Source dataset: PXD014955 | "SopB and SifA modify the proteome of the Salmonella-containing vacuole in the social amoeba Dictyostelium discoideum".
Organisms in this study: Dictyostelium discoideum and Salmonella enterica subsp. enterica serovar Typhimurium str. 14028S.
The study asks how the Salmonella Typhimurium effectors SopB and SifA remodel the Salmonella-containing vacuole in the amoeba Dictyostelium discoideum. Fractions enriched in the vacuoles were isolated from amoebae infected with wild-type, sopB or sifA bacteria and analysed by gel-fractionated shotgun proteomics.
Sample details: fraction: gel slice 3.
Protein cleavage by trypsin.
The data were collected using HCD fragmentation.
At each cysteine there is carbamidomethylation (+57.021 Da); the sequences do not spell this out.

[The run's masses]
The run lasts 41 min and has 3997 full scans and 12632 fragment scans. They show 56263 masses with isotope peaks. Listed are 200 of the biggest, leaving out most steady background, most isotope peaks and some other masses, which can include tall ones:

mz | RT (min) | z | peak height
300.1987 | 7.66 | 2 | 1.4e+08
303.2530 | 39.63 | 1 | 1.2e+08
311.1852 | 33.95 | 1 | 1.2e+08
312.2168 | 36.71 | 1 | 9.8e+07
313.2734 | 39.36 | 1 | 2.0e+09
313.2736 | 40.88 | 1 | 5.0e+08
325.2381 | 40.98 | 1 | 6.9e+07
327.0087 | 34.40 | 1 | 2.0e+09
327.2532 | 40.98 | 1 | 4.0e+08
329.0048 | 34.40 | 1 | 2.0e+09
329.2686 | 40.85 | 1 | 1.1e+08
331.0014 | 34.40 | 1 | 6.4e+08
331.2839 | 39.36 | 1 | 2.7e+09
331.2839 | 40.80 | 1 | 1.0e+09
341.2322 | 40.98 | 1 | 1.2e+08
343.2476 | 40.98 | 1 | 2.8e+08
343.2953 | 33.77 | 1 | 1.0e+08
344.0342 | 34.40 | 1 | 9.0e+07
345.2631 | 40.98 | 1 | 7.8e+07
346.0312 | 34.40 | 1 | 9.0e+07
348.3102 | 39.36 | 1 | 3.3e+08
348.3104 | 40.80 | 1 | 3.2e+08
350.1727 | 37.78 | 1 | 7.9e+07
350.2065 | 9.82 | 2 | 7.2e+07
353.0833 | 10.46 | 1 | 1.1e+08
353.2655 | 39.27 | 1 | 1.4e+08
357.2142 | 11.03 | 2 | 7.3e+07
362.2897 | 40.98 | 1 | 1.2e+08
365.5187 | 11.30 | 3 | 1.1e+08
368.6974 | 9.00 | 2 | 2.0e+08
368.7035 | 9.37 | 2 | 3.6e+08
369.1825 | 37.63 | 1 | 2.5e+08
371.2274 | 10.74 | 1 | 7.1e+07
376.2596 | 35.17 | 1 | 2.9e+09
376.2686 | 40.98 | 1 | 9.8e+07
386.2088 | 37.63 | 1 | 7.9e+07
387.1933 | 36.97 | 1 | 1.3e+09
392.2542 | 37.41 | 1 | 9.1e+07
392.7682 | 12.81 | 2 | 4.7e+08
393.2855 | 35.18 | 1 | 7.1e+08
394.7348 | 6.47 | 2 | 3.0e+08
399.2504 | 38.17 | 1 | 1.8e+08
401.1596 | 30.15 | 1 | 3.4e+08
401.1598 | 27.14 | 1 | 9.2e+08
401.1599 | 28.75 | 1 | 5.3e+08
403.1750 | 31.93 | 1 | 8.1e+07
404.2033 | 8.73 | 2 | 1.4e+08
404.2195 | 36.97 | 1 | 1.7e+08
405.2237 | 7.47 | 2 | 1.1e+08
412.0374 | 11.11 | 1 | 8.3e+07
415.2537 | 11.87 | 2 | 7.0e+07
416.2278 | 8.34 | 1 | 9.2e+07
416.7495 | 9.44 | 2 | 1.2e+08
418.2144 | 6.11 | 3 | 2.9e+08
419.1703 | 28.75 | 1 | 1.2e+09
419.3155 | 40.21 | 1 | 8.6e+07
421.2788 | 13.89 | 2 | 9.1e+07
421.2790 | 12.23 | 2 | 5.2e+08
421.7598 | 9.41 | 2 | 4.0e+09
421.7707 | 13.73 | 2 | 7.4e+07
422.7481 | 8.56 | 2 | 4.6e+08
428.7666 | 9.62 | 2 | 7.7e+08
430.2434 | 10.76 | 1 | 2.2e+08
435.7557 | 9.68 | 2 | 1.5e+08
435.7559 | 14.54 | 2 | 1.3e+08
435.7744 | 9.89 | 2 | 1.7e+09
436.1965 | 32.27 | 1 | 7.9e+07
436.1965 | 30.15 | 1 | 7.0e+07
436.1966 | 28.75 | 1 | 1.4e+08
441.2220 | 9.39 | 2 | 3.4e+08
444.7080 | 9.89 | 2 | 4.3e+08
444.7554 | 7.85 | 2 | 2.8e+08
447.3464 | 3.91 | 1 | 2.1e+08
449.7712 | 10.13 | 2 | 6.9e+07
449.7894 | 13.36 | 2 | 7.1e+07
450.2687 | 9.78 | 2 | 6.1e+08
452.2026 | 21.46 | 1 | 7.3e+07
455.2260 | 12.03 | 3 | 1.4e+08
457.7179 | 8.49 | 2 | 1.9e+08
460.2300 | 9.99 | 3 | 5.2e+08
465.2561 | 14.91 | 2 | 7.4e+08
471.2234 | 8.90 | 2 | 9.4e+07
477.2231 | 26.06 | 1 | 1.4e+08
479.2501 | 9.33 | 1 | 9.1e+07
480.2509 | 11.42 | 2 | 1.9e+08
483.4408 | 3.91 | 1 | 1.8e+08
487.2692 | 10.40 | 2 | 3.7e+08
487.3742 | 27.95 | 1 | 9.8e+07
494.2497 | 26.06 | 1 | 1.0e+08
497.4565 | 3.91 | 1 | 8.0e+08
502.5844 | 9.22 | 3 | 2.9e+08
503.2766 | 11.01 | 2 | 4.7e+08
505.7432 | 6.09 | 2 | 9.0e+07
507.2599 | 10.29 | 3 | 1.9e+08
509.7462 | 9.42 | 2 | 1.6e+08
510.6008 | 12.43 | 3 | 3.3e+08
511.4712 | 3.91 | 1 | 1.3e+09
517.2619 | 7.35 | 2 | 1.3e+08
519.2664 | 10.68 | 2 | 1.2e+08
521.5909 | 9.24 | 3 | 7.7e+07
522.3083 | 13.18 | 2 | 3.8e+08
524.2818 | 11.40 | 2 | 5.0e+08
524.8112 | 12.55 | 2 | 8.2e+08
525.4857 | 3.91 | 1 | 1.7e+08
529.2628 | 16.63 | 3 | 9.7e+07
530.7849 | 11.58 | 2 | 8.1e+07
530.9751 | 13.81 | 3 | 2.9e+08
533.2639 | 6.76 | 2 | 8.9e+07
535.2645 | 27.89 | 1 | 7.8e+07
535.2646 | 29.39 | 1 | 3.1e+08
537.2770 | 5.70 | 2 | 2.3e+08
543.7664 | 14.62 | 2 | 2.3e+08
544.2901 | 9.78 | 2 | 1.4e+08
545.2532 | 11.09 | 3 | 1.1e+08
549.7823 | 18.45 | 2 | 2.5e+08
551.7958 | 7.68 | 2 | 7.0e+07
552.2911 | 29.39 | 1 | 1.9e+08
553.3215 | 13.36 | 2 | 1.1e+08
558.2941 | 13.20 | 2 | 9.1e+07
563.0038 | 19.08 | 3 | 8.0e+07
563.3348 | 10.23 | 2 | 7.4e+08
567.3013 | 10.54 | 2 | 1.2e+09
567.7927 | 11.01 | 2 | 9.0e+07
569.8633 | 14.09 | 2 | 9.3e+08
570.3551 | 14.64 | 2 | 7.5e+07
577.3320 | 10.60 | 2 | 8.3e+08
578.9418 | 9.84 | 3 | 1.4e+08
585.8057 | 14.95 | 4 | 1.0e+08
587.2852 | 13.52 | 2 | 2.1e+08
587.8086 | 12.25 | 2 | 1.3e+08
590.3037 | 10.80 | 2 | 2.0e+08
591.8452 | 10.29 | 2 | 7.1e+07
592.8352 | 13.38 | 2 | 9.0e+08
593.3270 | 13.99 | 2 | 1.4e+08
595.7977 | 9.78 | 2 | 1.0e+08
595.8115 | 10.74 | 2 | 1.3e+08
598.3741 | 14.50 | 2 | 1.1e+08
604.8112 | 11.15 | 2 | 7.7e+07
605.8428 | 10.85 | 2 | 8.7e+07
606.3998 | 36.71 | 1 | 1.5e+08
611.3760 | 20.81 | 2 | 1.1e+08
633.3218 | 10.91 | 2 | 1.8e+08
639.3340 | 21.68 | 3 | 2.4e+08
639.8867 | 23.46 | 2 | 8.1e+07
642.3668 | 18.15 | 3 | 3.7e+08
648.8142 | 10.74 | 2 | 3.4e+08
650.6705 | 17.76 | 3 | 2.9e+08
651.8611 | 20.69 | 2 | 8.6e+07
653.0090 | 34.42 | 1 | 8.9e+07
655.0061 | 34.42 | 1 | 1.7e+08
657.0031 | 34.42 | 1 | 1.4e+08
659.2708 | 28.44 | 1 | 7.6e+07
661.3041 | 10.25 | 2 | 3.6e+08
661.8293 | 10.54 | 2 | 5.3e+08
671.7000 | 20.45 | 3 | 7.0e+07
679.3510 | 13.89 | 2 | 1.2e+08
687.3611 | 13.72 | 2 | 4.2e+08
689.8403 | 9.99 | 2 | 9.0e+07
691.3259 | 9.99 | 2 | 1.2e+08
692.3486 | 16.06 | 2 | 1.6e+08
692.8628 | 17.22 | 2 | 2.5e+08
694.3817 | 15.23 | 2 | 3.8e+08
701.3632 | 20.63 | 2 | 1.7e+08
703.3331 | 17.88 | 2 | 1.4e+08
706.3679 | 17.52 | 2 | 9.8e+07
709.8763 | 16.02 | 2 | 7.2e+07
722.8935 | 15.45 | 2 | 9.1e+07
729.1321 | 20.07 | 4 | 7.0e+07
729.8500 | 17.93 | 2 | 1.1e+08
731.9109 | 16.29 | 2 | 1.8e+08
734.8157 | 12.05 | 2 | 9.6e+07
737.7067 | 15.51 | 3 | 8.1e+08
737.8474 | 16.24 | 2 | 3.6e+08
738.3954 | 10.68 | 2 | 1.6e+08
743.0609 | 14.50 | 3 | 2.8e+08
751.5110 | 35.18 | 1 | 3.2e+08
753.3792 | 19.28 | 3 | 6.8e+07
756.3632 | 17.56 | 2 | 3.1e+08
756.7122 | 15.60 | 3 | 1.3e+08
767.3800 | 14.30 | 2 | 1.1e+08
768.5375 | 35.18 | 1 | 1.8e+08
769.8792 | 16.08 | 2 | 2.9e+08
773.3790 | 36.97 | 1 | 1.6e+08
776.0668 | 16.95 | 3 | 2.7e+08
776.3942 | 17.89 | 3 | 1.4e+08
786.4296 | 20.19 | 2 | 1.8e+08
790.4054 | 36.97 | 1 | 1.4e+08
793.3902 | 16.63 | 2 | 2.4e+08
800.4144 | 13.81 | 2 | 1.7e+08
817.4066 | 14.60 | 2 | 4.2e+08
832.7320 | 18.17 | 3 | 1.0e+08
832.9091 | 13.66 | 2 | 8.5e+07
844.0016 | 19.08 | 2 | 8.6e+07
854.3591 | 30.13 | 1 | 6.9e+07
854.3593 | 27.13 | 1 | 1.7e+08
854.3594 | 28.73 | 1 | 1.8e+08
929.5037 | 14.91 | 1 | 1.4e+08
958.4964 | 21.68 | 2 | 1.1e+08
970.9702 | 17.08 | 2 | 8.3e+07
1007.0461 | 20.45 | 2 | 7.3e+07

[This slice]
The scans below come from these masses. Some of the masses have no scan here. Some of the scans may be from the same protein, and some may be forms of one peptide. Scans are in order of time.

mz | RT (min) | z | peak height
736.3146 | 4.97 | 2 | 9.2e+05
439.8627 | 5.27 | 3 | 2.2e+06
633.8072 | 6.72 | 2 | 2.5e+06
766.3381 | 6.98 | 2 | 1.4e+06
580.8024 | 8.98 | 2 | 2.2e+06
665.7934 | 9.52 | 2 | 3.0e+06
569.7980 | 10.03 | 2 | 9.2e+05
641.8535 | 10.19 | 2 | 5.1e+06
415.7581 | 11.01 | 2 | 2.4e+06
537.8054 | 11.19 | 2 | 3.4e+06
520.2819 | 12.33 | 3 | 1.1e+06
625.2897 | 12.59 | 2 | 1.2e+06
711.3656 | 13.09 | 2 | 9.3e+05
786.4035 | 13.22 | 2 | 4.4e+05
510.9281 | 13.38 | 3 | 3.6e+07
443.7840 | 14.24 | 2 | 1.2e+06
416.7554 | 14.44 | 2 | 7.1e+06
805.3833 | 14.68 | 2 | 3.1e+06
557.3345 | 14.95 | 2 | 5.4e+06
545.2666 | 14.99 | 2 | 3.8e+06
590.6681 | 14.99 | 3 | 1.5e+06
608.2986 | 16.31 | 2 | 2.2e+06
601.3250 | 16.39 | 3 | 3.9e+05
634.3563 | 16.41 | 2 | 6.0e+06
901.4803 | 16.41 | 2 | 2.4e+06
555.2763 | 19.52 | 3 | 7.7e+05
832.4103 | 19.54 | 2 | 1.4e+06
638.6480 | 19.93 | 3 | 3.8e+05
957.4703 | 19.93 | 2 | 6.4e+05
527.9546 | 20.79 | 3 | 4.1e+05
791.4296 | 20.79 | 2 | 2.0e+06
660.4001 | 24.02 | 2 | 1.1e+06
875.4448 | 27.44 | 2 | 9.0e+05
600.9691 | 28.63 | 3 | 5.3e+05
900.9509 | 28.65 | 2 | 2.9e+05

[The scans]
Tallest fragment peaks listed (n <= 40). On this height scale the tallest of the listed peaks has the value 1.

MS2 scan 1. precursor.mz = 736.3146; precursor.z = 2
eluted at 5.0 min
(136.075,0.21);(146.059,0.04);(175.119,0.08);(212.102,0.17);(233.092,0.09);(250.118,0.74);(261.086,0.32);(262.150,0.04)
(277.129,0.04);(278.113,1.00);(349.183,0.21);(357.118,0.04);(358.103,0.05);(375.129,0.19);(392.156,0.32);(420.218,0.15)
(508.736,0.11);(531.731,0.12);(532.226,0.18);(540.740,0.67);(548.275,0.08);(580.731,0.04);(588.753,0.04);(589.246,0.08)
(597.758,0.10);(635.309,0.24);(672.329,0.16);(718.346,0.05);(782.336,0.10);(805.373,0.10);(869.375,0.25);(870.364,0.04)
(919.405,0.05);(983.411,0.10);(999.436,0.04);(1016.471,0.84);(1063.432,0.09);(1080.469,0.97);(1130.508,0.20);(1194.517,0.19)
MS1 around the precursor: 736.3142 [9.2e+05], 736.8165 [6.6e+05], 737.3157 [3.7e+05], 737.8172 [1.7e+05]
ID: NYNPNSM[+15.9949]SQASSR
Confidence in the match: very strong, 99%
Alternative assignments: none close
Marked peaks: 136.075 = imm Y; 175.119 = y1; 212.102 = internal NP; 250.118 = a2; 261.086 = b2-NH3; 262.150 = y2; 278.113 = b2; 349.183 = y3; 375.129 = b3-NH3; 392.156 = b3; 420.218 = y4; 508.736 = y10-CH4SO^2; 531.731 = y10-H2O^2; 532.226 = y10-NH3^2; 540.740 = y10^2; 548.275 = y5; 588.753 = y11-H2O^2; 589.246 = y11-NH3^2; 597.758 = y11^2; 635.309 = y6; 718.346 = y7-CH4SO; 782.336 = y7; 805.373 = y8-CH4SO; 869.375 = y8; 983.411 = y9; 1016.471 = y10-CH4SO; 1063.432 = y10-NH3; 1080.469 = y10; 1130.508 = y11-CH4SO; 1194.517 = y11

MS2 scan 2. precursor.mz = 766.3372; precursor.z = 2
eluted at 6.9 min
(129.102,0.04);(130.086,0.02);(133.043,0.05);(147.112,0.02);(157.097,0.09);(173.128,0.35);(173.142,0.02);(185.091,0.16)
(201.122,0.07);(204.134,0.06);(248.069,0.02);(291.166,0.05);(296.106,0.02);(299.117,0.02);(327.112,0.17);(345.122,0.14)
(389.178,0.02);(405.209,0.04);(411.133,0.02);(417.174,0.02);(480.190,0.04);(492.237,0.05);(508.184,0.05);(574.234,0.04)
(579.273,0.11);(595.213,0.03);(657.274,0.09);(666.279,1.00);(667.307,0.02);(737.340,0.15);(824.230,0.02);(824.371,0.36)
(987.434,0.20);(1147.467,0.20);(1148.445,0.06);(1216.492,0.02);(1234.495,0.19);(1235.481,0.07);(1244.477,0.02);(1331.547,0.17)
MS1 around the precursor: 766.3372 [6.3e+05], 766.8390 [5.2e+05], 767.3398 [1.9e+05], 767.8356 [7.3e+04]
ID: SLPSCYSASSSNSGK
Confidence in the match: very strong, 99%
Alternative assignments: none close
Marked peaks: 129.102 = y1-H2O; 130.086 = y1-NH3; 133.043 = imm C(cam); 147.112 = y1; 157.097 = internal PS-CO; 173.128 = a2; 185.091 = internal PS; 201.122 = b2; 204.134 = y2; 248.069 = internal SC; 291.166 = y3; 327.112 = internal PSC-H2O; 345.122 = internal PSC; 405.209 = y4; 411.133 = internal SCY; 492.237 = y5; 508.184 = internal PSCY; 574.234 = y11^2; 579.273 = y6; 595.213 = internal PSCYS; 657.274 = y13-H2O^2; 666.279 = y13^2; 737.340 = y8; 824.371 = y9; 987.434 = y10; 1147.467 = y11; 1216.492 = y12-H2O; 1234.495 = y12; 1331.547 = y13

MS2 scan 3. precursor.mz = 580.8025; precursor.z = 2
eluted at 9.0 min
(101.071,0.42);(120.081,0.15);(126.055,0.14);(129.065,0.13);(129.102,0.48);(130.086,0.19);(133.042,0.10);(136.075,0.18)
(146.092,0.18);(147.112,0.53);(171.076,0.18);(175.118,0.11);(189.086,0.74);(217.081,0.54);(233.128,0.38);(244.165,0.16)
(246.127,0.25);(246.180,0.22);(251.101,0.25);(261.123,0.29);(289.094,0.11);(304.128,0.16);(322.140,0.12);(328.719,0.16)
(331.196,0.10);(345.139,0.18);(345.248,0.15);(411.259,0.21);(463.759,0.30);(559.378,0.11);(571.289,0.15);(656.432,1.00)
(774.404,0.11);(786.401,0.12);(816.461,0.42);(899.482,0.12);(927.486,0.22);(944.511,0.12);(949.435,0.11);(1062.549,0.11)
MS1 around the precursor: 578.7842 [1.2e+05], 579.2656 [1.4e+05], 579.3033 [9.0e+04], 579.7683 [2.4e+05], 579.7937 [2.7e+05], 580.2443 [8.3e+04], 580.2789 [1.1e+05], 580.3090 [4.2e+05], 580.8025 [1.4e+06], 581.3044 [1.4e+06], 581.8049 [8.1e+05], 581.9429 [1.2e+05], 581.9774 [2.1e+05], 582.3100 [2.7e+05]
ID: SEQCPTLVVK
Confidence in the match: very strong, 99%
Alternative assignments: none close
Marked peaks: 101.071 = imm Q; 129.102 = y1-H2O; 130.086 = y1-NH3; 133.042 = imm C(cam); 147.112 = y1; 189.086 = a2; 217.081 = b2; 246.180 = y2; 289.094 = internal QC; 328.719 = y6^2; 345.139 = b3; 345.248 = y3; 411.259 = internal PTLV; 463.759 = y8-H2O^2; 559.378 = y5; 656.432 = y6; 816.461 = y7; 927.486 = y8-NH3; 944.511 = y8

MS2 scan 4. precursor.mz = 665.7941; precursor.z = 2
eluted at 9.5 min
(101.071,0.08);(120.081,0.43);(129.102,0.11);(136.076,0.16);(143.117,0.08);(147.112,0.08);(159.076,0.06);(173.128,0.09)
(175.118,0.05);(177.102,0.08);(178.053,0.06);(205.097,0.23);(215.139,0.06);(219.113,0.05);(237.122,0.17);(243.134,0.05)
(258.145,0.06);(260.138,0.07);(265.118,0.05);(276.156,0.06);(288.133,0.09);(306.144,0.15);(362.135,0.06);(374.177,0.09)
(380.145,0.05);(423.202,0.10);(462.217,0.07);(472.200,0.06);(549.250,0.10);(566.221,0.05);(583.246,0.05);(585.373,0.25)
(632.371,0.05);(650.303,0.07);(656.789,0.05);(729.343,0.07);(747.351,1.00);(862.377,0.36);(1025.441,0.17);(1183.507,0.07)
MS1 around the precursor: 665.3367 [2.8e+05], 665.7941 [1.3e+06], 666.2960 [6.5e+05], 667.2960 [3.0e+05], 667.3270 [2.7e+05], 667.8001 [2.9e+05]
ID: FGTYDPTSGEEK
Confidence in the match: very strong, 99%
Alternative assignments: none close
Marked peaks: 120.081 = imm F; 129.102 = y1-H2O; 136.076 = imm Y; 147.112 = y1; 159.076 = internal GT; 177.102 = a2; 205.097 = b2; 237.122 = internal TY-CO; 258.145 = y2-H2O; 265.118 = internal TY; 276.156 = y2; 288.133 = b3-H2O; 306.144 = b3; 362.135 = internal TYD-H2O; 374.177 = y7^2; 380.145 = internal TYD; 462.217 = y4; 472.200 = internal PTSGE; 549.250 = y5; 566.221 = b5-H2O; 650.303 = y6; 656.789 = p-H2O^2; 729.343 = y7-H2O; 747.351 = y7; 862.377 = y8; 1025.441 = y9; 1183.507 = y11

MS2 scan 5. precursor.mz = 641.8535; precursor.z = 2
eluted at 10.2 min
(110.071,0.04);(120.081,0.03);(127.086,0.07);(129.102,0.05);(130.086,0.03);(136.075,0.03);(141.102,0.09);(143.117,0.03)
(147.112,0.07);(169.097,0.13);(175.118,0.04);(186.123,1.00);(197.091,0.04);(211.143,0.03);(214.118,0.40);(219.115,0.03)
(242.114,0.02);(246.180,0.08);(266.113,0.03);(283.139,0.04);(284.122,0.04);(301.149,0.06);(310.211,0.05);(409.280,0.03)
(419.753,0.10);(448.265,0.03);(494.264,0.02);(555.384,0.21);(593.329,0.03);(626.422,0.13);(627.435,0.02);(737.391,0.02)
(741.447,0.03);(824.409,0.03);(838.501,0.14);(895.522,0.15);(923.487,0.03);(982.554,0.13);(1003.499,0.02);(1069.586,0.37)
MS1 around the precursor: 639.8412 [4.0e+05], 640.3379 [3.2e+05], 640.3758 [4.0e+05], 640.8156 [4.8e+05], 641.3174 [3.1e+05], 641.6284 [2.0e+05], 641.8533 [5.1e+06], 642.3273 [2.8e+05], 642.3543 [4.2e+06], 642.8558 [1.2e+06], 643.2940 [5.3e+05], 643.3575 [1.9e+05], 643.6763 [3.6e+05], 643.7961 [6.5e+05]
ID: NVSSGPDAPLVVK
Confidence in the match: very strong, 99%
Alternative assignments: none close
Marked peaks: 129.102 = y1-H2O; 130.086 = y1-NH3; 141.102 = internal AP-CO; 147.112 = y1; 169.097 = internal AP; 186.123 = a2; 197.091 = b2-NH3; 211.143 = internal PL; 214.118 = b2; 242.114 = internal SGP; 246.180 = y2; 283.139 = b3-H2O; 284.122 = b3-NH3; 301.149 = b3; 310.211 = internal PLV; 409.280 = internal PLVV; 419.753 = y8^2; 448.265 = y9^2; 555.384 = y5; 593.329 = internal PDAPLV; 626.422 = y6; 741.447 = y7; 838.501 = y8; 895.522 = y9; 982.554 = y10; 1069.586 = y11

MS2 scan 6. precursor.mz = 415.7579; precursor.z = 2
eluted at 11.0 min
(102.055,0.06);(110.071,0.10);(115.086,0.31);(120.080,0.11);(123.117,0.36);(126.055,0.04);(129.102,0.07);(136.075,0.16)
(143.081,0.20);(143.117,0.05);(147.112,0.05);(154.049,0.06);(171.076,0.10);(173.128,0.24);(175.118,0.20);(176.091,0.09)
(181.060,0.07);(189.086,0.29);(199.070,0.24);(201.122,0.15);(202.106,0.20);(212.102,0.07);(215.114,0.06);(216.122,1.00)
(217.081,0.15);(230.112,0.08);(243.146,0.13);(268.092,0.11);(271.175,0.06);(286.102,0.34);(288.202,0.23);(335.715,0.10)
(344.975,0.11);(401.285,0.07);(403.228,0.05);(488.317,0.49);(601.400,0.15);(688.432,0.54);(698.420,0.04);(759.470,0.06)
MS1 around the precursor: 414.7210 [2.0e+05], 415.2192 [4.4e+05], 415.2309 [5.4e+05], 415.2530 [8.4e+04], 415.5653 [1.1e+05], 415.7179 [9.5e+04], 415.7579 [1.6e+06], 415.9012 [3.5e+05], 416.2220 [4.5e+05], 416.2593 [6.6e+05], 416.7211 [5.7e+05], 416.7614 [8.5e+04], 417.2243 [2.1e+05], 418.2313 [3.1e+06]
ID: AASLSLLR
Confidence in the match: very strong, 99%
Alternative assignments: none close
Marked peaks: 115.086 = a2; 143.081 = b2; 175.118 = y1; 212.102 = b3-H2O; 230.112 = b3; 271.175 = y2-NH3; 288.202 = y2; 335.715 = y6-H2O^2; 401.285 = y3; 488.317 = y4; 601.400 = y5; 688.432 = y6; 759.470 = y7

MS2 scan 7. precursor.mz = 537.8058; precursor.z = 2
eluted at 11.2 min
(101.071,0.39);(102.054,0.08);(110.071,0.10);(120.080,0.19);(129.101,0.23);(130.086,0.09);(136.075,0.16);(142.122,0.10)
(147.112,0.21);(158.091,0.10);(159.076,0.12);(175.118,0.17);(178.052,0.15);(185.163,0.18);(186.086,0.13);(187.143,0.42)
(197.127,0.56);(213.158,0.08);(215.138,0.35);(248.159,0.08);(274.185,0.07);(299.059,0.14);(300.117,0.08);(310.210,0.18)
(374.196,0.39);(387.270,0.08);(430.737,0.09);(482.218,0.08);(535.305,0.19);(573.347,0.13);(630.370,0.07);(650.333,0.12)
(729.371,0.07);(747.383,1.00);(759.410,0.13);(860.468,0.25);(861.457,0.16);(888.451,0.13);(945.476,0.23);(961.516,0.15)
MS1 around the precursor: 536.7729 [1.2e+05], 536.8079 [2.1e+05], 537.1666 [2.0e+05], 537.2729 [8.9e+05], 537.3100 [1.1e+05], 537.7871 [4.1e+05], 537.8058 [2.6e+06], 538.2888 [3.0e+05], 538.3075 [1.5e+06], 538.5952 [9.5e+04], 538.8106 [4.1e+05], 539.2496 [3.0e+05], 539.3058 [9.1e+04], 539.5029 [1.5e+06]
ID: ITLPDSSITK
Confidence in the match: very strong, 99%
Alternative assignments: none close
Marked peaks: 129.101 = y1-H2O; 130.086 = y1-NH3; 147.112 = y1; 187.143 = a2; 197.127 = b2-H2O; 215.138 = b2; 248.159 = y2; 300.117 = internal PDS; 310.210 = b3-H2O; 374.196 = y7^2; 430.737 = y8^2; 535.305 = y5; 650.333 = y6; 729.371 = y7-H2O; 747.383 = y7; 860.468 = y8; 961.516 = y9

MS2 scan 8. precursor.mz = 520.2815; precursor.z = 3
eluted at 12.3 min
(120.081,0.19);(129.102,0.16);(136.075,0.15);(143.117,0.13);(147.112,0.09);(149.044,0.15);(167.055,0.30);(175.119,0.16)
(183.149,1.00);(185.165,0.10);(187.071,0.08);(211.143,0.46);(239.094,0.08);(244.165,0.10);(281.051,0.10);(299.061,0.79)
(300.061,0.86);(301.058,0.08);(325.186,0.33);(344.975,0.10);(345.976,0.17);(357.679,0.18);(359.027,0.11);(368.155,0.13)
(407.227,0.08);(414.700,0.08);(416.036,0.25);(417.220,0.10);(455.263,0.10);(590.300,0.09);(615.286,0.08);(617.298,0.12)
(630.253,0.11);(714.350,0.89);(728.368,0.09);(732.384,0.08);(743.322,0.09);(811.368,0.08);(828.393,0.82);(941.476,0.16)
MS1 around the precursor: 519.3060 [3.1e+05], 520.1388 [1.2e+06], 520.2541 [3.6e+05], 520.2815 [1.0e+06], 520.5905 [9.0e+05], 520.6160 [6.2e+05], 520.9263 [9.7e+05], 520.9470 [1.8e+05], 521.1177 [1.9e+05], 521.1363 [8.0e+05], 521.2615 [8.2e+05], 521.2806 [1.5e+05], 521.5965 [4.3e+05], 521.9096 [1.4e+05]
ID: FKDEVLVLCPNPK
Confidence in the match: strong, 90%
Alternative assignments: none close
Marked peaks: 120.081 = imm F; 129.102 = y1-H2O; 147.112 = y1; 244.165 = y2; 407.227 = b7-H2O^2; 455.263 = y4; 615.286 = y5; 728.368 = y6; 732.384 = b6

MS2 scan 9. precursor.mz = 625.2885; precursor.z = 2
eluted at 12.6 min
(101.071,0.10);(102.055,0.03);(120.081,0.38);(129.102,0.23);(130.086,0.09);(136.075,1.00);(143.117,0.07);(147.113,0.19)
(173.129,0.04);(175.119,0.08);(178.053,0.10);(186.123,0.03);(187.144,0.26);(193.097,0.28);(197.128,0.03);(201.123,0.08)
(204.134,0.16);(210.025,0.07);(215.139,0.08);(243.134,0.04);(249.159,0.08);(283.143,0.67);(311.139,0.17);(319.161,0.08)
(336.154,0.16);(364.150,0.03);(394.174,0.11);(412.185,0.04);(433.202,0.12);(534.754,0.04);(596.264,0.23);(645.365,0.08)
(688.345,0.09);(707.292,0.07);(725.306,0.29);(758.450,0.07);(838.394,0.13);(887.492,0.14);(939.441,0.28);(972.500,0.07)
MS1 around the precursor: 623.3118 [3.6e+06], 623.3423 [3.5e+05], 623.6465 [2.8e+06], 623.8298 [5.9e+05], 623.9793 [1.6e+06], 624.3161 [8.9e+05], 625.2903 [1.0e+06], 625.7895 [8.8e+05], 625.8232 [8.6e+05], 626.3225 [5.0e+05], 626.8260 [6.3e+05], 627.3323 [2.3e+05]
ID: YFTIEYNDGK
Confidence in the match: very strong, 99%
Alternative assignments: none close
Marked peaks: 102.055 = imm E; 120.081 = imm F; 129.102 = y1-H2O; 130.086 = y1-NH3; 136.075 = imm Y; 147.113 = y1; 186.123 = y2-H2O; 187.144 = internal TI-CO; 197.128 = internal TI-H2O; 204.134 = y2; 215.139 = internal TI; 243.134 = internal IE; 283.143 = a2; 311.139 = b2; 319.161 = y3; 394.174 = b3-H2O; 412.185 = b3; 433.202 = y4; 534.754 = y9-H2O^2; 596.264 = y5; 707.292 = y6-H2O; 725.306 = y6; 838.394 = y7; 939.441 = y8

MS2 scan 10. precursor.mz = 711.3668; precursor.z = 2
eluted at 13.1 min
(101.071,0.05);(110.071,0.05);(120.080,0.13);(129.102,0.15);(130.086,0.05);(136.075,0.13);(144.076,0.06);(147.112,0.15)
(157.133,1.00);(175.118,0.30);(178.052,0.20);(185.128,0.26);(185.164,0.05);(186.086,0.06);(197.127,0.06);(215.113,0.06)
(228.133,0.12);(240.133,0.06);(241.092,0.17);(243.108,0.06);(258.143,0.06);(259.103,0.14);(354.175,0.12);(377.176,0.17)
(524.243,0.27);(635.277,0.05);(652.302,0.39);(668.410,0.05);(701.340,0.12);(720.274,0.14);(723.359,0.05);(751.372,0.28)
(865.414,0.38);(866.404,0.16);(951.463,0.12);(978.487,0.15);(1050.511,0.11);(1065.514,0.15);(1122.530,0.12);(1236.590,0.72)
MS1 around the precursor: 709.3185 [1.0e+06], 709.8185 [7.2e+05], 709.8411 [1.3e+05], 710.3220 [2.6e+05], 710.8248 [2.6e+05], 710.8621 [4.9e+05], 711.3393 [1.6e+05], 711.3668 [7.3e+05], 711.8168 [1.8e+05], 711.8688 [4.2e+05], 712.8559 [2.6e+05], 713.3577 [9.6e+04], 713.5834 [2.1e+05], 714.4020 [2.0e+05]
ID: AIGGGSLNVQFSDR via the M+1 peak
Confidence in the match: very strong, 99%
Alternative assignments: none close
Marked peaks: 101.071 = imm Q; 120.080 = imm F; 157.133 = a2; 175.118 = y1; 185.128 = b2; 228.133 = internal LN; 240.133 = internal GSL-H2O; 258.143 = internal GSL; 259.103 = internal GGGS; 377.176 = y3; 524.243 = y4; 635.277 = y5-NH3; 652.302 = y5; 751.372 = y6; 865.414 = y7; 978.487 = y8; 1065.514 = y9; 1236.590 = y12

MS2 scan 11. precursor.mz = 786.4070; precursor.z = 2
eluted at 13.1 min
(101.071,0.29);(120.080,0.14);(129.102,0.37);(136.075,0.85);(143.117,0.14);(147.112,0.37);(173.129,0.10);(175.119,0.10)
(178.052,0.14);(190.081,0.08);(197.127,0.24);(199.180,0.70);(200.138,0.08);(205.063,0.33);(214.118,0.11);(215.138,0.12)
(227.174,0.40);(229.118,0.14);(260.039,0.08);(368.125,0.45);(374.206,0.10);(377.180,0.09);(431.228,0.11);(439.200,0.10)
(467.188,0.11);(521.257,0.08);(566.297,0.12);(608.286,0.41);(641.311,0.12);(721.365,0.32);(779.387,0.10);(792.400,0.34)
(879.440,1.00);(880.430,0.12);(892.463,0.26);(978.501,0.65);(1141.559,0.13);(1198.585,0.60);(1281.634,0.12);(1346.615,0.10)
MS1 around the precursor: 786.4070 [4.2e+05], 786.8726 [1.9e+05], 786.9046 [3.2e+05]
ID: LIM[+15.9949]GYVSAISGSTEK
Confidence in the match: strong, 90%
Alternative assignments: none close
Marked peaks: 129.102 = y1-H2O; 136.075 = imm Y; 147.112 = y1; 199.180 = a2; 205.063 = internal M[+15.9949]G; 227.174 = b2; 368.125 = internal M[+15.9949]GY; 374.206 = b3; 431.228 = b4; 467.188 = internal M[+15.9949]GYV; 521.257 = y5; 608.286 = y6; 721.365 = y7; 792.400 = y8; 879.440 = y9; 978.501 = y10; 1141.559 = y11; 1198.585 = y12

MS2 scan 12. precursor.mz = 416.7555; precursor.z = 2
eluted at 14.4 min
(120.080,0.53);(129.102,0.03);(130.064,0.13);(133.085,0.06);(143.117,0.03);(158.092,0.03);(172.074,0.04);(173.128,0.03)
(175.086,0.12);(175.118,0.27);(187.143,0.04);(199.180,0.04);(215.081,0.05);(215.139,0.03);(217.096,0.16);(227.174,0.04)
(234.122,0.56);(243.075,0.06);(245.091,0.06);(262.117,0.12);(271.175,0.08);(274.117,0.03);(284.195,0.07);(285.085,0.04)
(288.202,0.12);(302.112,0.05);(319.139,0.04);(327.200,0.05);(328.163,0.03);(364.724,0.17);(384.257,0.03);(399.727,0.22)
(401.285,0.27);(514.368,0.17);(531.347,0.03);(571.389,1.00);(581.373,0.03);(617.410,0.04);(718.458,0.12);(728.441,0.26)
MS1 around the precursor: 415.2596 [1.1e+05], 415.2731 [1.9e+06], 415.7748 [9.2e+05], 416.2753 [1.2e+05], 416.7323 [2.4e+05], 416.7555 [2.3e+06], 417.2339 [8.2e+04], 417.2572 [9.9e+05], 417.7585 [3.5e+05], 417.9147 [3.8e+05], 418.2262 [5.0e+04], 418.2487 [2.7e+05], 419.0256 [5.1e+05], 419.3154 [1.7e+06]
ID: NFGLLIR
Confidence in the match: very strong, 99%
Alternative assignments: none close
Marked peaks: 120.080 = imm F; 158.092 = y1-NH3; 175.118 = y1; 199.180 = internal LL-CO; 227.174 = internal LL; 234.122 = a2; 245.091 = b2-NH3; 262.117 = b2; 271.175 = y2-NH3; 284.195 = internal GLL; 288.202 = y2; 302.112 = b3-NH3; 319.139 = b3; 384.257 = y3-NH3; 401.285 = y3; 514.368 = y4; 571.389 = y5; 718.458 = y6

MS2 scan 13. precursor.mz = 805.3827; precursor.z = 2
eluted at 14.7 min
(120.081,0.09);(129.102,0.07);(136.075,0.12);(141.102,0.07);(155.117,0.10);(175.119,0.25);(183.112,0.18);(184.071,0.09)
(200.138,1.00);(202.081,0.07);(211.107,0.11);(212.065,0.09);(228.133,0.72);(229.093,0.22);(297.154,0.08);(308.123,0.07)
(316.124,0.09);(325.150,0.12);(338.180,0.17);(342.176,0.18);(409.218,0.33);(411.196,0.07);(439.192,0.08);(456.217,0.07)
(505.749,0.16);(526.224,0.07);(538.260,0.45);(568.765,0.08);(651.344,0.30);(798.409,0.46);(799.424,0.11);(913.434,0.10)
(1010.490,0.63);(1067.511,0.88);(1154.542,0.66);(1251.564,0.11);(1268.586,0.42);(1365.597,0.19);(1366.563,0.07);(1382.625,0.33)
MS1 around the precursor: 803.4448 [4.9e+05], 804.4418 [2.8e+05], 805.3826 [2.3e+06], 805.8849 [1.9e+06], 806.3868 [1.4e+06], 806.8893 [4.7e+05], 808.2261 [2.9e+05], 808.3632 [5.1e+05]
ID: NLNNSGPDFIEAYR
Confidence in the match: very strong, 99%
Alternative assignments: none close
Marked peaks: 120.081 = imm F; 136.075 = imm Y; 175.119 = y1; 184.071 = internal NS-H2O; 200.138 = a2; 202.081 = internal NS; 211.107 = b2-NH3; 228.133 = b2; 229.093 = internal NN; 316.124 = internal NNS; 325.150 = b3-NH3; 338.180 = y2; 342.176 = b3; 409.218 = y3; 439.192 = b4-NH3; 456.217 = b4; 505.749 = y8^2; 526.224 = b5-NH3; 538.260 = y4; 568.765 = y10-H2O^2; 651.344 = y5; 798.409 = y6; 913.434 = y7; 1010.490 = y8; 1067.511 = y9; 1154.542 = y10; 1251.564 = y11-NH3; 1268.586 = y11; 1365.597 = y12-NH3; 1382.625 = y12

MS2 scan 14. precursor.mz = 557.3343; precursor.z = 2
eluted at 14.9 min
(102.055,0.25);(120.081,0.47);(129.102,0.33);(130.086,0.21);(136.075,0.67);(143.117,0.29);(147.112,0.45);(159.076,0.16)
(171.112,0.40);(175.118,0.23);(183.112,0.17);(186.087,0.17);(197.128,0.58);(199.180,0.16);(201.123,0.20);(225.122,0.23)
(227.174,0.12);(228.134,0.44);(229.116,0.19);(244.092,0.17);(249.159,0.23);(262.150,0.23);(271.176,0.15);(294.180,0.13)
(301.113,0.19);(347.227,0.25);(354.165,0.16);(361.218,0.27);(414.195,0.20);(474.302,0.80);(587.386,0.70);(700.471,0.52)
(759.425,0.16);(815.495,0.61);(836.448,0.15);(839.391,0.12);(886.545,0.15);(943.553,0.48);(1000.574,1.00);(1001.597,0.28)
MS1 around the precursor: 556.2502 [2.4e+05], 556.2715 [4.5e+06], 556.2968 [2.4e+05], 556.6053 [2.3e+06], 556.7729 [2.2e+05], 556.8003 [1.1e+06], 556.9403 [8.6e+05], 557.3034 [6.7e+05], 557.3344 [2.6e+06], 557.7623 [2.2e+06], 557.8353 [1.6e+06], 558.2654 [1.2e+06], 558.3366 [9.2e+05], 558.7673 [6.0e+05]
ID: LGGADLILVSR
Confidence in the match: very strong, 99%
Alternative assignments: none close
Marked peaks: 143.117 = a2; 171.112 = b2; 175.118 = y1; 186.087 = internal GGA; 199.180 = internal LI-CO; 201.123 = internal DL-CO; 227.174 = internal LI; 228.134 = b3; 229.116 = internal DL; 244.092 = internal GAD; 262.150 = y2; 301.113 = internal GGAD; 361.218 = y3; 414.195 = b5; 474.302 = y4; 587.386 = y5; 700.471 = y6; 815.495 = y7; 943.553 = y9; 1000.574 = y10

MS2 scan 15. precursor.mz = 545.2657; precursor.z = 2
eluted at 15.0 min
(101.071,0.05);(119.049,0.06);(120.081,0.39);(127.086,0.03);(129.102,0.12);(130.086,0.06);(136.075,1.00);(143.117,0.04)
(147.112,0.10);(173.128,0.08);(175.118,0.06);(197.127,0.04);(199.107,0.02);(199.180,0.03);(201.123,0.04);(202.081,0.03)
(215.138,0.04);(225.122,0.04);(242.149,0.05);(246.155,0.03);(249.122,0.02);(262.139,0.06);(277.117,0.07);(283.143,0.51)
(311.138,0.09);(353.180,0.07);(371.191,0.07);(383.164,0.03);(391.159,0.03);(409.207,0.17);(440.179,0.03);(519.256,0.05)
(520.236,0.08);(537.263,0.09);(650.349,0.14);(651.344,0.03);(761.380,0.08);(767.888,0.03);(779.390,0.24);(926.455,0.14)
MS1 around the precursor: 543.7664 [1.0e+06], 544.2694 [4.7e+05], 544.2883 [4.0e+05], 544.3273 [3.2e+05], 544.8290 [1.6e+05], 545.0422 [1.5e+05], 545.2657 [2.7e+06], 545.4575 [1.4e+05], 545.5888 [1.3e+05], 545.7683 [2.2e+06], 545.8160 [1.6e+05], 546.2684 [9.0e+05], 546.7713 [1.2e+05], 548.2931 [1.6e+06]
ID: YFEIQFDK
Confidence in the match: very strong, 99%
Alternative assignments: none close
Marked peaks: 101.071 = imm Q; 120.081 = imm F; 129.102 = y1-H2O; 130.086 = y1-NH3; 136.075 = imm Y; 147.112 = y1; 242.149 = internal IQ; 249.122 = internal FE-CO; 262.139 = y2; 277.117 = internal FE; 283.143 = a2; 311.138 = b2; 353.180 = internal EIQ-H2O; 371.191 = internal EIQ; 391.159 = internal QFD; 409.207 = y3; 440.179 = b3; 519.256 = y4-H2O; 520.236 = y4-NH3; 537.263 = y4; 650.349 = y5; 761.380 = y6-H2O; 779.390 = y6; 926.455 = y7

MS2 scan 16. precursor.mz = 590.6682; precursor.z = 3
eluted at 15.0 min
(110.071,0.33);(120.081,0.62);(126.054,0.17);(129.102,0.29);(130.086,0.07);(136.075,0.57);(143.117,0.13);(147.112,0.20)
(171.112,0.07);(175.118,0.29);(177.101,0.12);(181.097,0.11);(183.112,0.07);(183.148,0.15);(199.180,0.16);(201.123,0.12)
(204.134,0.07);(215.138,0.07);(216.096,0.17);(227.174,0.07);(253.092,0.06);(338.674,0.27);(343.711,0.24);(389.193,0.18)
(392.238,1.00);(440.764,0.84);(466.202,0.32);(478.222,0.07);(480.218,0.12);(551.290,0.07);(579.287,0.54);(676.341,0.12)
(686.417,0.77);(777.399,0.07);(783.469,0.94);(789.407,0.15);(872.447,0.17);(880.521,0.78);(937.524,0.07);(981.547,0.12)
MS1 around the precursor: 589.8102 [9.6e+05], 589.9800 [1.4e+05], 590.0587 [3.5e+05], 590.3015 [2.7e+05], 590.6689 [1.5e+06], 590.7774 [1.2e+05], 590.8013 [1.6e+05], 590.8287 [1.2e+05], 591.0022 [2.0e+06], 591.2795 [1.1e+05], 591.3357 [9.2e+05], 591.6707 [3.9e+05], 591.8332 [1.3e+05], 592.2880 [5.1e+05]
ID: VNHDLPITPPPSLLTR
Confidence in the match: strong, 90%
Alternative assignments: none close
Marked peaks: 110.071 = imm H; 175.118 = y1; 183.112 = internal SL-H2O; 199.180 = internal LL-CO; 201.123 = internal SL; 215.138 = internal IT; 227.174 = internal LL; 253.092 = internal HD; 338.674 = b6^2; 343.711 = y6^2; 392.238 = y7^2; 440.764 = y8^2; 466.202 = b4; 480.218 = internal NHDL; 551.290 = a5; 579.287 = b5; 676.341 = b6; 686.417 = y6; 783.469 = y7; 880.521 = y8

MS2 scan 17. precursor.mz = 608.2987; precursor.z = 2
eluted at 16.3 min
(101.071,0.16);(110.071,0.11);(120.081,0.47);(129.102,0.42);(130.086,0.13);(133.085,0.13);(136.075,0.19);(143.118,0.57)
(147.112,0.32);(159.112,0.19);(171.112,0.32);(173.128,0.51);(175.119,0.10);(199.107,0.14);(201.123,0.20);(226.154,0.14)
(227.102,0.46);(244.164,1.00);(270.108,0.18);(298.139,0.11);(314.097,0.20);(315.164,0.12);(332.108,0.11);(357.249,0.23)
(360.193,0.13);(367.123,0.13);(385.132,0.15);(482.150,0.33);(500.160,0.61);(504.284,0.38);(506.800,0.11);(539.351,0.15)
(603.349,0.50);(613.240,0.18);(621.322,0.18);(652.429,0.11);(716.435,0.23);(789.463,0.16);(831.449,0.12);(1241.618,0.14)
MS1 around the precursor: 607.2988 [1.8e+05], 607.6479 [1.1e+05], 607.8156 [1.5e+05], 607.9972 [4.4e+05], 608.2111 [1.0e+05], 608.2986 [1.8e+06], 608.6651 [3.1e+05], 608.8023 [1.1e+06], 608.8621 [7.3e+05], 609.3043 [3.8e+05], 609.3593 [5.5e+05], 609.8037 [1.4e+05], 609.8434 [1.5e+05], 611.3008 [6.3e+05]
ID: [-17.0265]-QGTDDLVM[+15.9949]LPK
Confidence in the match: very strong, 99%
Alternative assignments: none close
Marked peaks: 101.071 = imm Q; 129.102 = y1-H2O; 130.086 = y1-NH3; 147.112 = y1; 226.154 = y2-H2O; 244.164 = y2; 270.108 = b3; 314.097 = internal TDD-H2O; 332.108 = internal TDD; 357.249 = y3; 360.193 = internal LVM[+15.9949]; 367.123 = b4-H2O; 385.132 = b4; 482.150 = b5-H2O; 500.160 = b5; 504.284 = y4; 539.351 = y5-CH4SO; 603.349 = y5; 613.240 = b6; 716.435 = y6; 831.449 = y7

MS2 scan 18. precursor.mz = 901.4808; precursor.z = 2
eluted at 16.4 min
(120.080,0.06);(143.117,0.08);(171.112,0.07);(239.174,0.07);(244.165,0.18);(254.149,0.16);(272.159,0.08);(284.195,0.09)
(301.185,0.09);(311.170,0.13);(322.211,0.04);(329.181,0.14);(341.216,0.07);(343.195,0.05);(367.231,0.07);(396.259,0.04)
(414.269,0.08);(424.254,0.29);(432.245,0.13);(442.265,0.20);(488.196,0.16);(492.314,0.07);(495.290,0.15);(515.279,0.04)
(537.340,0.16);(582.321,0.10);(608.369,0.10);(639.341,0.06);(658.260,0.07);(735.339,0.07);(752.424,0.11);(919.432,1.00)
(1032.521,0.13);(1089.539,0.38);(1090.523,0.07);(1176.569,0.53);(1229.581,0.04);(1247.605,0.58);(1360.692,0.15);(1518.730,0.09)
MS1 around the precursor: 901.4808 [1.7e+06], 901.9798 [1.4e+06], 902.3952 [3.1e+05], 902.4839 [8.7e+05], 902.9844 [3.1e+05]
ID: GLIGTIASGLPSSTDSTPK
Confidence in the match: very strong, 99%
Alternative assignments: none close
Marked peaks: 143.117 = a2; 171.112 = b2; 244.165 = y2; 254.149 = internal IGT-H2O; 272.159 = internal IGT; 284.195 = b3; 329.181 = internal IASG; 341.216 = b4; 343.195 = internal GTIA; 414.269 = a5; 424.254 = b5-H2O; 432.245 = y4; 442.265 = b5; 488.196 = internal PSSTD; 537.340 = b6-H2O; 608.369 = b7-H2O; 752.424 = b9-H2O; 919.432 = y9; 1032.521 = y10; 1089.539 = y11; 1176.569 = y12; 1247.605 = y13; 1360.692 = y14

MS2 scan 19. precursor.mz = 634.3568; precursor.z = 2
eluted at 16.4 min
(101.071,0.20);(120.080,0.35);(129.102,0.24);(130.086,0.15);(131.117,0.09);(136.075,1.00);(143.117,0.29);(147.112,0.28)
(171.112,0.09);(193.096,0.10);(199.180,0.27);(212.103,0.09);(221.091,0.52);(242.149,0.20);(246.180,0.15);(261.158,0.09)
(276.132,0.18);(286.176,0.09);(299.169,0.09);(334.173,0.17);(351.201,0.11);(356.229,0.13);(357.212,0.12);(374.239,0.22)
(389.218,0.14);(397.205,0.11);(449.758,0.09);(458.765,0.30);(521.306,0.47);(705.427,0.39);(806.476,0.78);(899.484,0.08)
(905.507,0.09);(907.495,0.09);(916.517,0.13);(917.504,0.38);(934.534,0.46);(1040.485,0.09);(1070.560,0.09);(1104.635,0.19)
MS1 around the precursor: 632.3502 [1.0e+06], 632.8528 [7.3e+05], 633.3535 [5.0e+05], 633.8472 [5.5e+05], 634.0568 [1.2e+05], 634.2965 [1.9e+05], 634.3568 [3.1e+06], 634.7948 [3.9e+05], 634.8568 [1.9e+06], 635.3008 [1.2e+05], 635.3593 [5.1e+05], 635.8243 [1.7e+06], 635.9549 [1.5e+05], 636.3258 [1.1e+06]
ID: YGIQTALFQVK
Confidence in the match: very strong, 99%
Alternative assignments: none close
Marked peaks: 101.071 = imm Q; 120.080 = imm F; 129.102 = y1-H2O; 130.086 = y1-NH3; 136.075 = imm Y; 143.117 = internal GI-CO; 147.112 = y1; 171.112 = internal GI; 193.096 = a2; 221.091 = b2; 242.149 = internal IQ; 246.180 = y2; 261.158 = internal LF; 276.132 = internal FQ; 286.176 = internal TAL; 299.169 = internal GIQ; 334.173 = b3; 356.229 = y3-H2O; 357.212 = y3-NH3; 374.239 = y3; 389.218 = internal LFQ; 458.765 = y8-H2O^2; 521.306 = y4; 705.427 = y6; 806.476 = y7; 916.517 = y8-H2O; 917.504 = y8-NH3; 934.534 = y8; 1104.635 = y10

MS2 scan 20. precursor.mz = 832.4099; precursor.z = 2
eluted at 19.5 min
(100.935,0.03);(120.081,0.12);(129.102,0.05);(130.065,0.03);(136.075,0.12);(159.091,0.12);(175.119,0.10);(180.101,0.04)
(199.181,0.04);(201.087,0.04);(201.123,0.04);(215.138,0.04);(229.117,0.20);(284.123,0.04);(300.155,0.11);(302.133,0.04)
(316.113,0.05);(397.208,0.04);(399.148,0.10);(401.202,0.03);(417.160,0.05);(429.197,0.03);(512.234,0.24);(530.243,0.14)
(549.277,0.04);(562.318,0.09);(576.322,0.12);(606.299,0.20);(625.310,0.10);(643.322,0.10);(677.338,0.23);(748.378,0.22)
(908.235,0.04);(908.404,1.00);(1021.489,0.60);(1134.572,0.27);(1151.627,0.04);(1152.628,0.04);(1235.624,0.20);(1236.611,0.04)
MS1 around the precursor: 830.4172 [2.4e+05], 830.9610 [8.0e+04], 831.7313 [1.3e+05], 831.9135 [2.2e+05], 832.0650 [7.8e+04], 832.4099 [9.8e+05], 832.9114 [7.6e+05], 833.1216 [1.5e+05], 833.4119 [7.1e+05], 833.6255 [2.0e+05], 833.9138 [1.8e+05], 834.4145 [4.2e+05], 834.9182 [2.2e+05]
ID: IDAETLICAAGCTLR
Confidence in the match: very strong, 99%
Alternative assignments: none close
Marked peaks: 175.119 = y1; 201.087 = internal AE; 201.123 = a2; 215.138 = internal TL; 229.117 = b2; 284.123 = internal AET-H2O; 300.155 = b3; 302.133 = internal AET; 316.113 = internal DAE; 401.202 = a4; 417.160 = internal DAET; 429.197 = b4; 512.234 = b5-H2O; 530.243 = b5; 549.277 = y4; 606.299 = y5; 625.310 = b6-H2O; 643.322 = b6; 677.338 = y6; 748.378 = y7; 908.404 = y8; 1021.489 = y9; 1134.572 = y10; 1235.624 = y11

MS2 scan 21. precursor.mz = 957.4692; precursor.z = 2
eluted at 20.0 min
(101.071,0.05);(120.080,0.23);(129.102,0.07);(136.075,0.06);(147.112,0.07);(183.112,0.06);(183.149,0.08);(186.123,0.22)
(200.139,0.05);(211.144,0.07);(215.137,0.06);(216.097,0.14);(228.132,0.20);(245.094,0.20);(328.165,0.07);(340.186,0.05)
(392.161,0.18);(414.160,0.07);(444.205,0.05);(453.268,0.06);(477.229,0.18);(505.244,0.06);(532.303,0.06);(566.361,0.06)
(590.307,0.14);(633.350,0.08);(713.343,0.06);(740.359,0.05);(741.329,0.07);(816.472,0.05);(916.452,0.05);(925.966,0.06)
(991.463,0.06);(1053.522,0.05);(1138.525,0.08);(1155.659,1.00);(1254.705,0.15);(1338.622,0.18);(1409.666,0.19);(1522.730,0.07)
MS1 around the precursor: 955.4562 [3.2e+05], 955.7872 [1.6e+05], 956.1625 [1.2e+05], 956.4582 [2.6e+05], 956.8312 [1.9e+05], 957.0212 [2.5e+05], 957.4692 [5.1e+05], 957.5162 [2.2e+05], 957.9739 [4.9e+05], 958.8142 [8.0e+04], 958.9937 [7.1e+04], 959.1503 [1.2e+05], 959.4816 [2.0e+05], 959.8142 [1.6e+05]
ID: M[+15.9949]PFLASLFNEDTGSLQK
Confidence in the match: very strong, 99%
Alternative assignments: none close
Marked peaks: 101.071 = imm Q; 120.080 = imm F; 129.102 = y1-H2O; 147.112 = y1; 245.094 = b2; 328.165 = b3-CH4SO; 392.161 = b3; 505.244 = b4; 532.303 = y5; 633.350 = y6; 991.463 = y9; 1138.525 = y10; 1338.622 = y12; 1409.666 = y13

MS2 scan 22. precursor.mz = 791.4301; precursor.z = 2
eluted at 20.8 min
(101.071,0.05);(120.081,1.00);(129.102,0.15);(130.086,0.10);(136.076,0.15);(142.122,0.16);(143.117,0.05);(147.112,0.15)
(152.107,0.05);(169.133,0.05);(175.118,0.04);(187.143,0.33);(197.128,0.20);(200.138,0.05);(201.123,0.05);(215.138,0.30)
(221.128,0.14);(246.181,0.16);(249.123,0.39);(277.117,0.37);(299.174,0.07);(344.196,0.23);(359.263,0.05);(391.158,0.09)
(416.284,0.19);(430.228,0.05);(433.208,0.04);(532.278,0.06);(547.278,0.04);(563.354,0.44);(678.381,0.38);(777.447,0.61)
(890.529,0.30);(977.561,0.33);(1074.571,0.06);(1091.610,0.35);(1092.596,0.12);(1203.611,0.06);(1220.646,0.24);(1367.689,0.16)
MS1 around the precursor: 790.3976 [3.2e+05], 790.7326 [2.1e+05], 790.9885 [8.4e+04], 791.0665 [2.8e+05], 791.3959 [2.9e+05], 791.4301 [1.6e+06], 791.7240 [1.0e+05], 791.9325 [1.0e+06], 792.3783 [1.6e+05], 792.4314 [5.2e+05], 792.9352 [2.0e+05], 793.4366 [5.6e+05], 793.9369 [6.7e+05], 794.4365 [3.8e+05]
ID: LTFENSIVDFGLVK
Confidence in the match: very strong, 99%
Alternative assignments: none close
Marked peaks: 120.081 = imm F; 129.102 = y1-H2O; 130.086 = y1-NH3; 147.112 = y1; 187.143 = a2; 197.128 = b2-H2O; 201.123 = internal SI; 215.138 = b2; 221.128 = internal TF-CO; 246.181 = y2; 249.123 = internal TF; 277.117 = internal FE; 344.196 = b3-H2O; 359.263 = y3; 391.158 = internal FEN; 416.284 = y4; 433.208 = internal DFGL; 563.354 = y5; 678.381 = y6; 777.447 = y7; 890.529 = y8; 977.561 = y9; 1074.571 = y10-NH3; 1091.610 = y10; 1203.611 = y11-NH3; 1220.646 = y11

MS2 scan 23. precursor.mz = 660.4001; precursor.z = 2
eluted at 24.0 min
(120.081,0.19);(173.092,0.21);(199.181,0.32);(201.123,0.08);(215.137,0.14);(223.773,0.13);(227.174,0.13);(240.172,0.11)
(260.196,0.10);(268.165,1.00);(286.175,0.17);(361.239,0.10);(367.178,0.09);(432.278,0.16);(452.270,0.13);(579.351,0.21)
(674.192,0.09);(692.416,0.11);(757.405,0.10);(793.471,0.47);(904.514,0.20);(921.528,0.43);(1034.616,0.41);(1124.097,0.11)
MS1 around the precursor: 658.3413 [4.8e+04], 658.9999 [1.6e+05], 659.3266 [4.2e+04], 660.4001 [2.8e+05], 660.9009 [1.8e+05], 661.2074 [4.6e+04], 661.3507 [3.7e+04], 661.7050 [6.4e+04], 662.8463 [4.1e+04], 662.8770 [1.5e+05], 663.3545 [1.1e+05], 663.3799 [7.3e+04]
ID: ATIIQTIFATLK
Confidence in the match: very strong, 99%
Alternative assignments: none close
Marked peaks: 120.081 = imm F; 173.092 = b2; 199.181 = internal II-CO; 215.137 = internal TI; 227.174 = internal II; 260.196 = y2; 268.165 = b3-H2O; 286.175 = b3; 361.239 = y3; 432.278 = y4; 452.270 = y8-H2O^2; 579.351 = y5; 692.416 = y6; 793.471 = y7; 904.514 = y8-NH3; 921.528 = y8; 1034.616 = y9

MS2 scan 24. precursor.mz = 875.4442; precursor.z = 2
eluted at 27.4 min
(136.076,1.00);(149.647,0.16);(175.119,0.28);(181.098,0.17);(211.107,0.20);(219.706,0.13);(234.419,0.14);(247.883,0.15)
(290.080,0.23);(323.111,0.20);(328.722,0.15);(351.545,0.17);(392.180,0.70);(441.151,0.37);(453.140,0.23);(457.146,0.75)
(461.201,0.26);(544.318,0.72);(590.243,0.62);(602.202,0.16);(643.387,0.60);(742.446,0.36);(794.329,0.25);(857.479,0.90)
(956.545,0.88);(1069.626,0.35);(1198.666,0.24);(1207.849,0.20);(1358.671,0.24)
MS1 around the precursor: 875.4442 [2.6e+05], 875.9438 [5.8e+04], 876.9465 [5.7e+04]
ID: [+42.0106]-SVYCELVDVVQQIR
Confidence in the match: very strong, 99%
Alternative assignments: none close
Marked peaks: 136.076 = imm Y; 175.119 = y1; 211.107 = b2-H2O; 290.080 = internal CE; 392.180 = b3; 453.140 = internal YCE; 544.318 = y4; 643.387 = y5; 742.446 = y6; 794.329 = b6; 857.479 = y7; 956.545 = y8; 1069.626 = y9; 1198.666 = y10

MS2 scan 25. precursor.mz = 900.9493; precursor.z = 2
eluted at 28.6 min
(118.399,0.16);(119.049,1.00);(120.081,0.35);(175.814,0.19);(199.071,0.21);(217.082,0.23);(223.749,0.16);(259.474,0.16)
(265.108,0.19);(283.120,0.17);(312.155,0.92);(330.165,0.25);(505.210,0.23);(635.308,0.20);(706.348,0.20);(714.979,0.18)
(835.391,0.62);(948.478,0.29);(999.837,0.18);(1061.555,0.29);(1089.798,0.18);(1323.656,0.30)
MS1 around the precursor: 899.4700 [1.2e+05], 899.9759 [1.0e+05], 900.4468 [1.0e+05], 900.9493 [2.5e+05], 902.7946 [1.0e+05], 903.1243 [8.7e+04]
ID: DTLFFDLIEAIQCSK via the M+1 peak
Confidence in the match: very strong, 99%
Alternative assignments: none close
Marked peaks: 120.081 = imm F; 199.071 = b2-H2O; 217.082 = b2; 312.155 = b3-H2O; 330.165 = b3; 505.210 = y4-NH3; 635.308 = y5; 706.348 = y6; 835.391 = y7; 948.478 = y8; 1061.555 = y9; 1323.656 = y11

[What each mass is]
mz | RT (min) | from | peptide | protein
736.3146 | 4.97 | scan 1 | NYNPNSM[+15.9949]SQASSR | myoB
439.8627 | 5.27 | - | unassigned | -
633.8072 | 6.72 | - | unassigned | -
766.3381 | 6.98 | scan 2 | SLPSCYSASSSNSGK | Transmembrane protein (Q54CB7)
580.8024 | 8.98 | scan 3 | SEQCPTLVVK | myoB
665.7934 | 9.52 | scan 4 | FGTYDPTSGEEK | Transmembrane protein (Q54CB7)
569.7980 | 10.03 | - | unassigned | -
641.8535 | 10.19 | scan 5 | NVSSGPDAPLVVK | ripA
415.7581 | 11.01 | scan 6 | AASLSLLR | bkdC
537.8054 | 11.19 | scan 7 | ITLPDSSITK | ripA
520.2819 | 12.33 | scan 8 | FKDEVLVLCPNPK | ripA
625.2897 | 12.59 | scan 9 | YFTIEYNDGK | ripA
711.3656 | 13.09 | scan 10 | AIGGGSLNVQFSDR via the M+1 peak | myoB
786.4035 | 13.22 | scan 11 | LIM[+15.9949]GYVSAISGSTEK | myoB
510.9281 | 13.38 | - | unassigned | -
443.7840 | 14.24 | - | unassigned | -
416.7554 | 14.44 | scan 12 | NFGLLIR | Transmembrane protein (Q54CB7)
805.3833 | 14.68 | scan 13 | NLNNSGPDFIEAYR | myoB
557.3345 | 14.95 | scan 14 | LGGADLILVSR | ripA
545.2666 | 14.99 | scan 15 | YFEIQFDK | myoB
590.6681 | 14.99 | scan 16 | VNHDLPITPPPSLLTR | ripA
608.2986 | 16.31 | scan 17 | [-17.0265]-QGTDDLVM[+15.9949]LPK | myoB
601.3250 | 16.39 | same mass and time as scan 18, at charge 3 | GLIGTIASGLPSSTDSTPK | myoB
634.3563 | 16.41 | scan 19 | YGIQTALFQVK | Transmembrane protein (Q54CB7)
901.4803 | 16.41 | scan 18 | GLIGTIASGLPSSTDSTPK | myoB
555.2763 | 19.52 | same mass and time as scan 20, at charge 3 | IDAETLICAAGCTLR | Transmembrane protein (Q54CB7)
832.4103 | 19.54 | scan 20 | IDAETLICAAGCTLR | Transmembrane protein (Q54CB7)
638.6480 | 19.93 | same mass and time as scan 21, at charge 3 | M[+15.9949]PFLASLFNEDTGSLQK | myoB
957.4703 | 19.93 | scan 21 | M[+15.9949]PFLASLFNEDTGSLQK | myoB
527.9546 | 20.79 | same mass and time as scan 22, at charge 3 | LTFENSIVDFGLVK | Transmembrane protein (Q54CB7)
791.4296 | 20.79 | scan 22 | LTFENSIVDFGLVK | Transmembrane protein (Q54CB7)
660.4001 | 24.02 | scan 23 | ATIIQTIFATLK | ripA
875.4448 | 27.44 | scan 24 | [+42.0106]-SVYCELVDVVQQIR | ripA
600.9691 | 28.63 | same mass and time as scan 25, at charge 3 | DTLFFDLIEAIQCSK via the M+1 peak | myoB
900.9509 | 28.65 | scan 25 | DTLFFDLIEAIQCSK via the M+1 peak | myoB

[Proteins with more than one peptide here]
- Scans 1, 3, 10, 11, 13, 15, 17, 18, 21 and 25: 10 peptides of Myosin IB heavy chain (myoB, P34092). These scans cover residues 9-19, 54-67, 114-128, 163-170, 520-551, 860-873, 891-900 and 905-936 of its 1111 residues.
- Scans 2, 4, 12, 19, 20 and 22: 6 peptides of Transmembrane protein (DDB_G0293066, Q54CB7). These scans cover residues 96-106, 130-144, 251-264 and 839-872 of its 955 residues.
- Scans 5, 7, 8, 9, 14, 16, 23 and 24: 8 peptides of Ras-interacting protein RIP3 (ripA, Q9Y0C9). These scans cover residues 2-15, 391-406, 450-461, 505-517, 639-661, 707-717 and 811-820 of its 838 residues.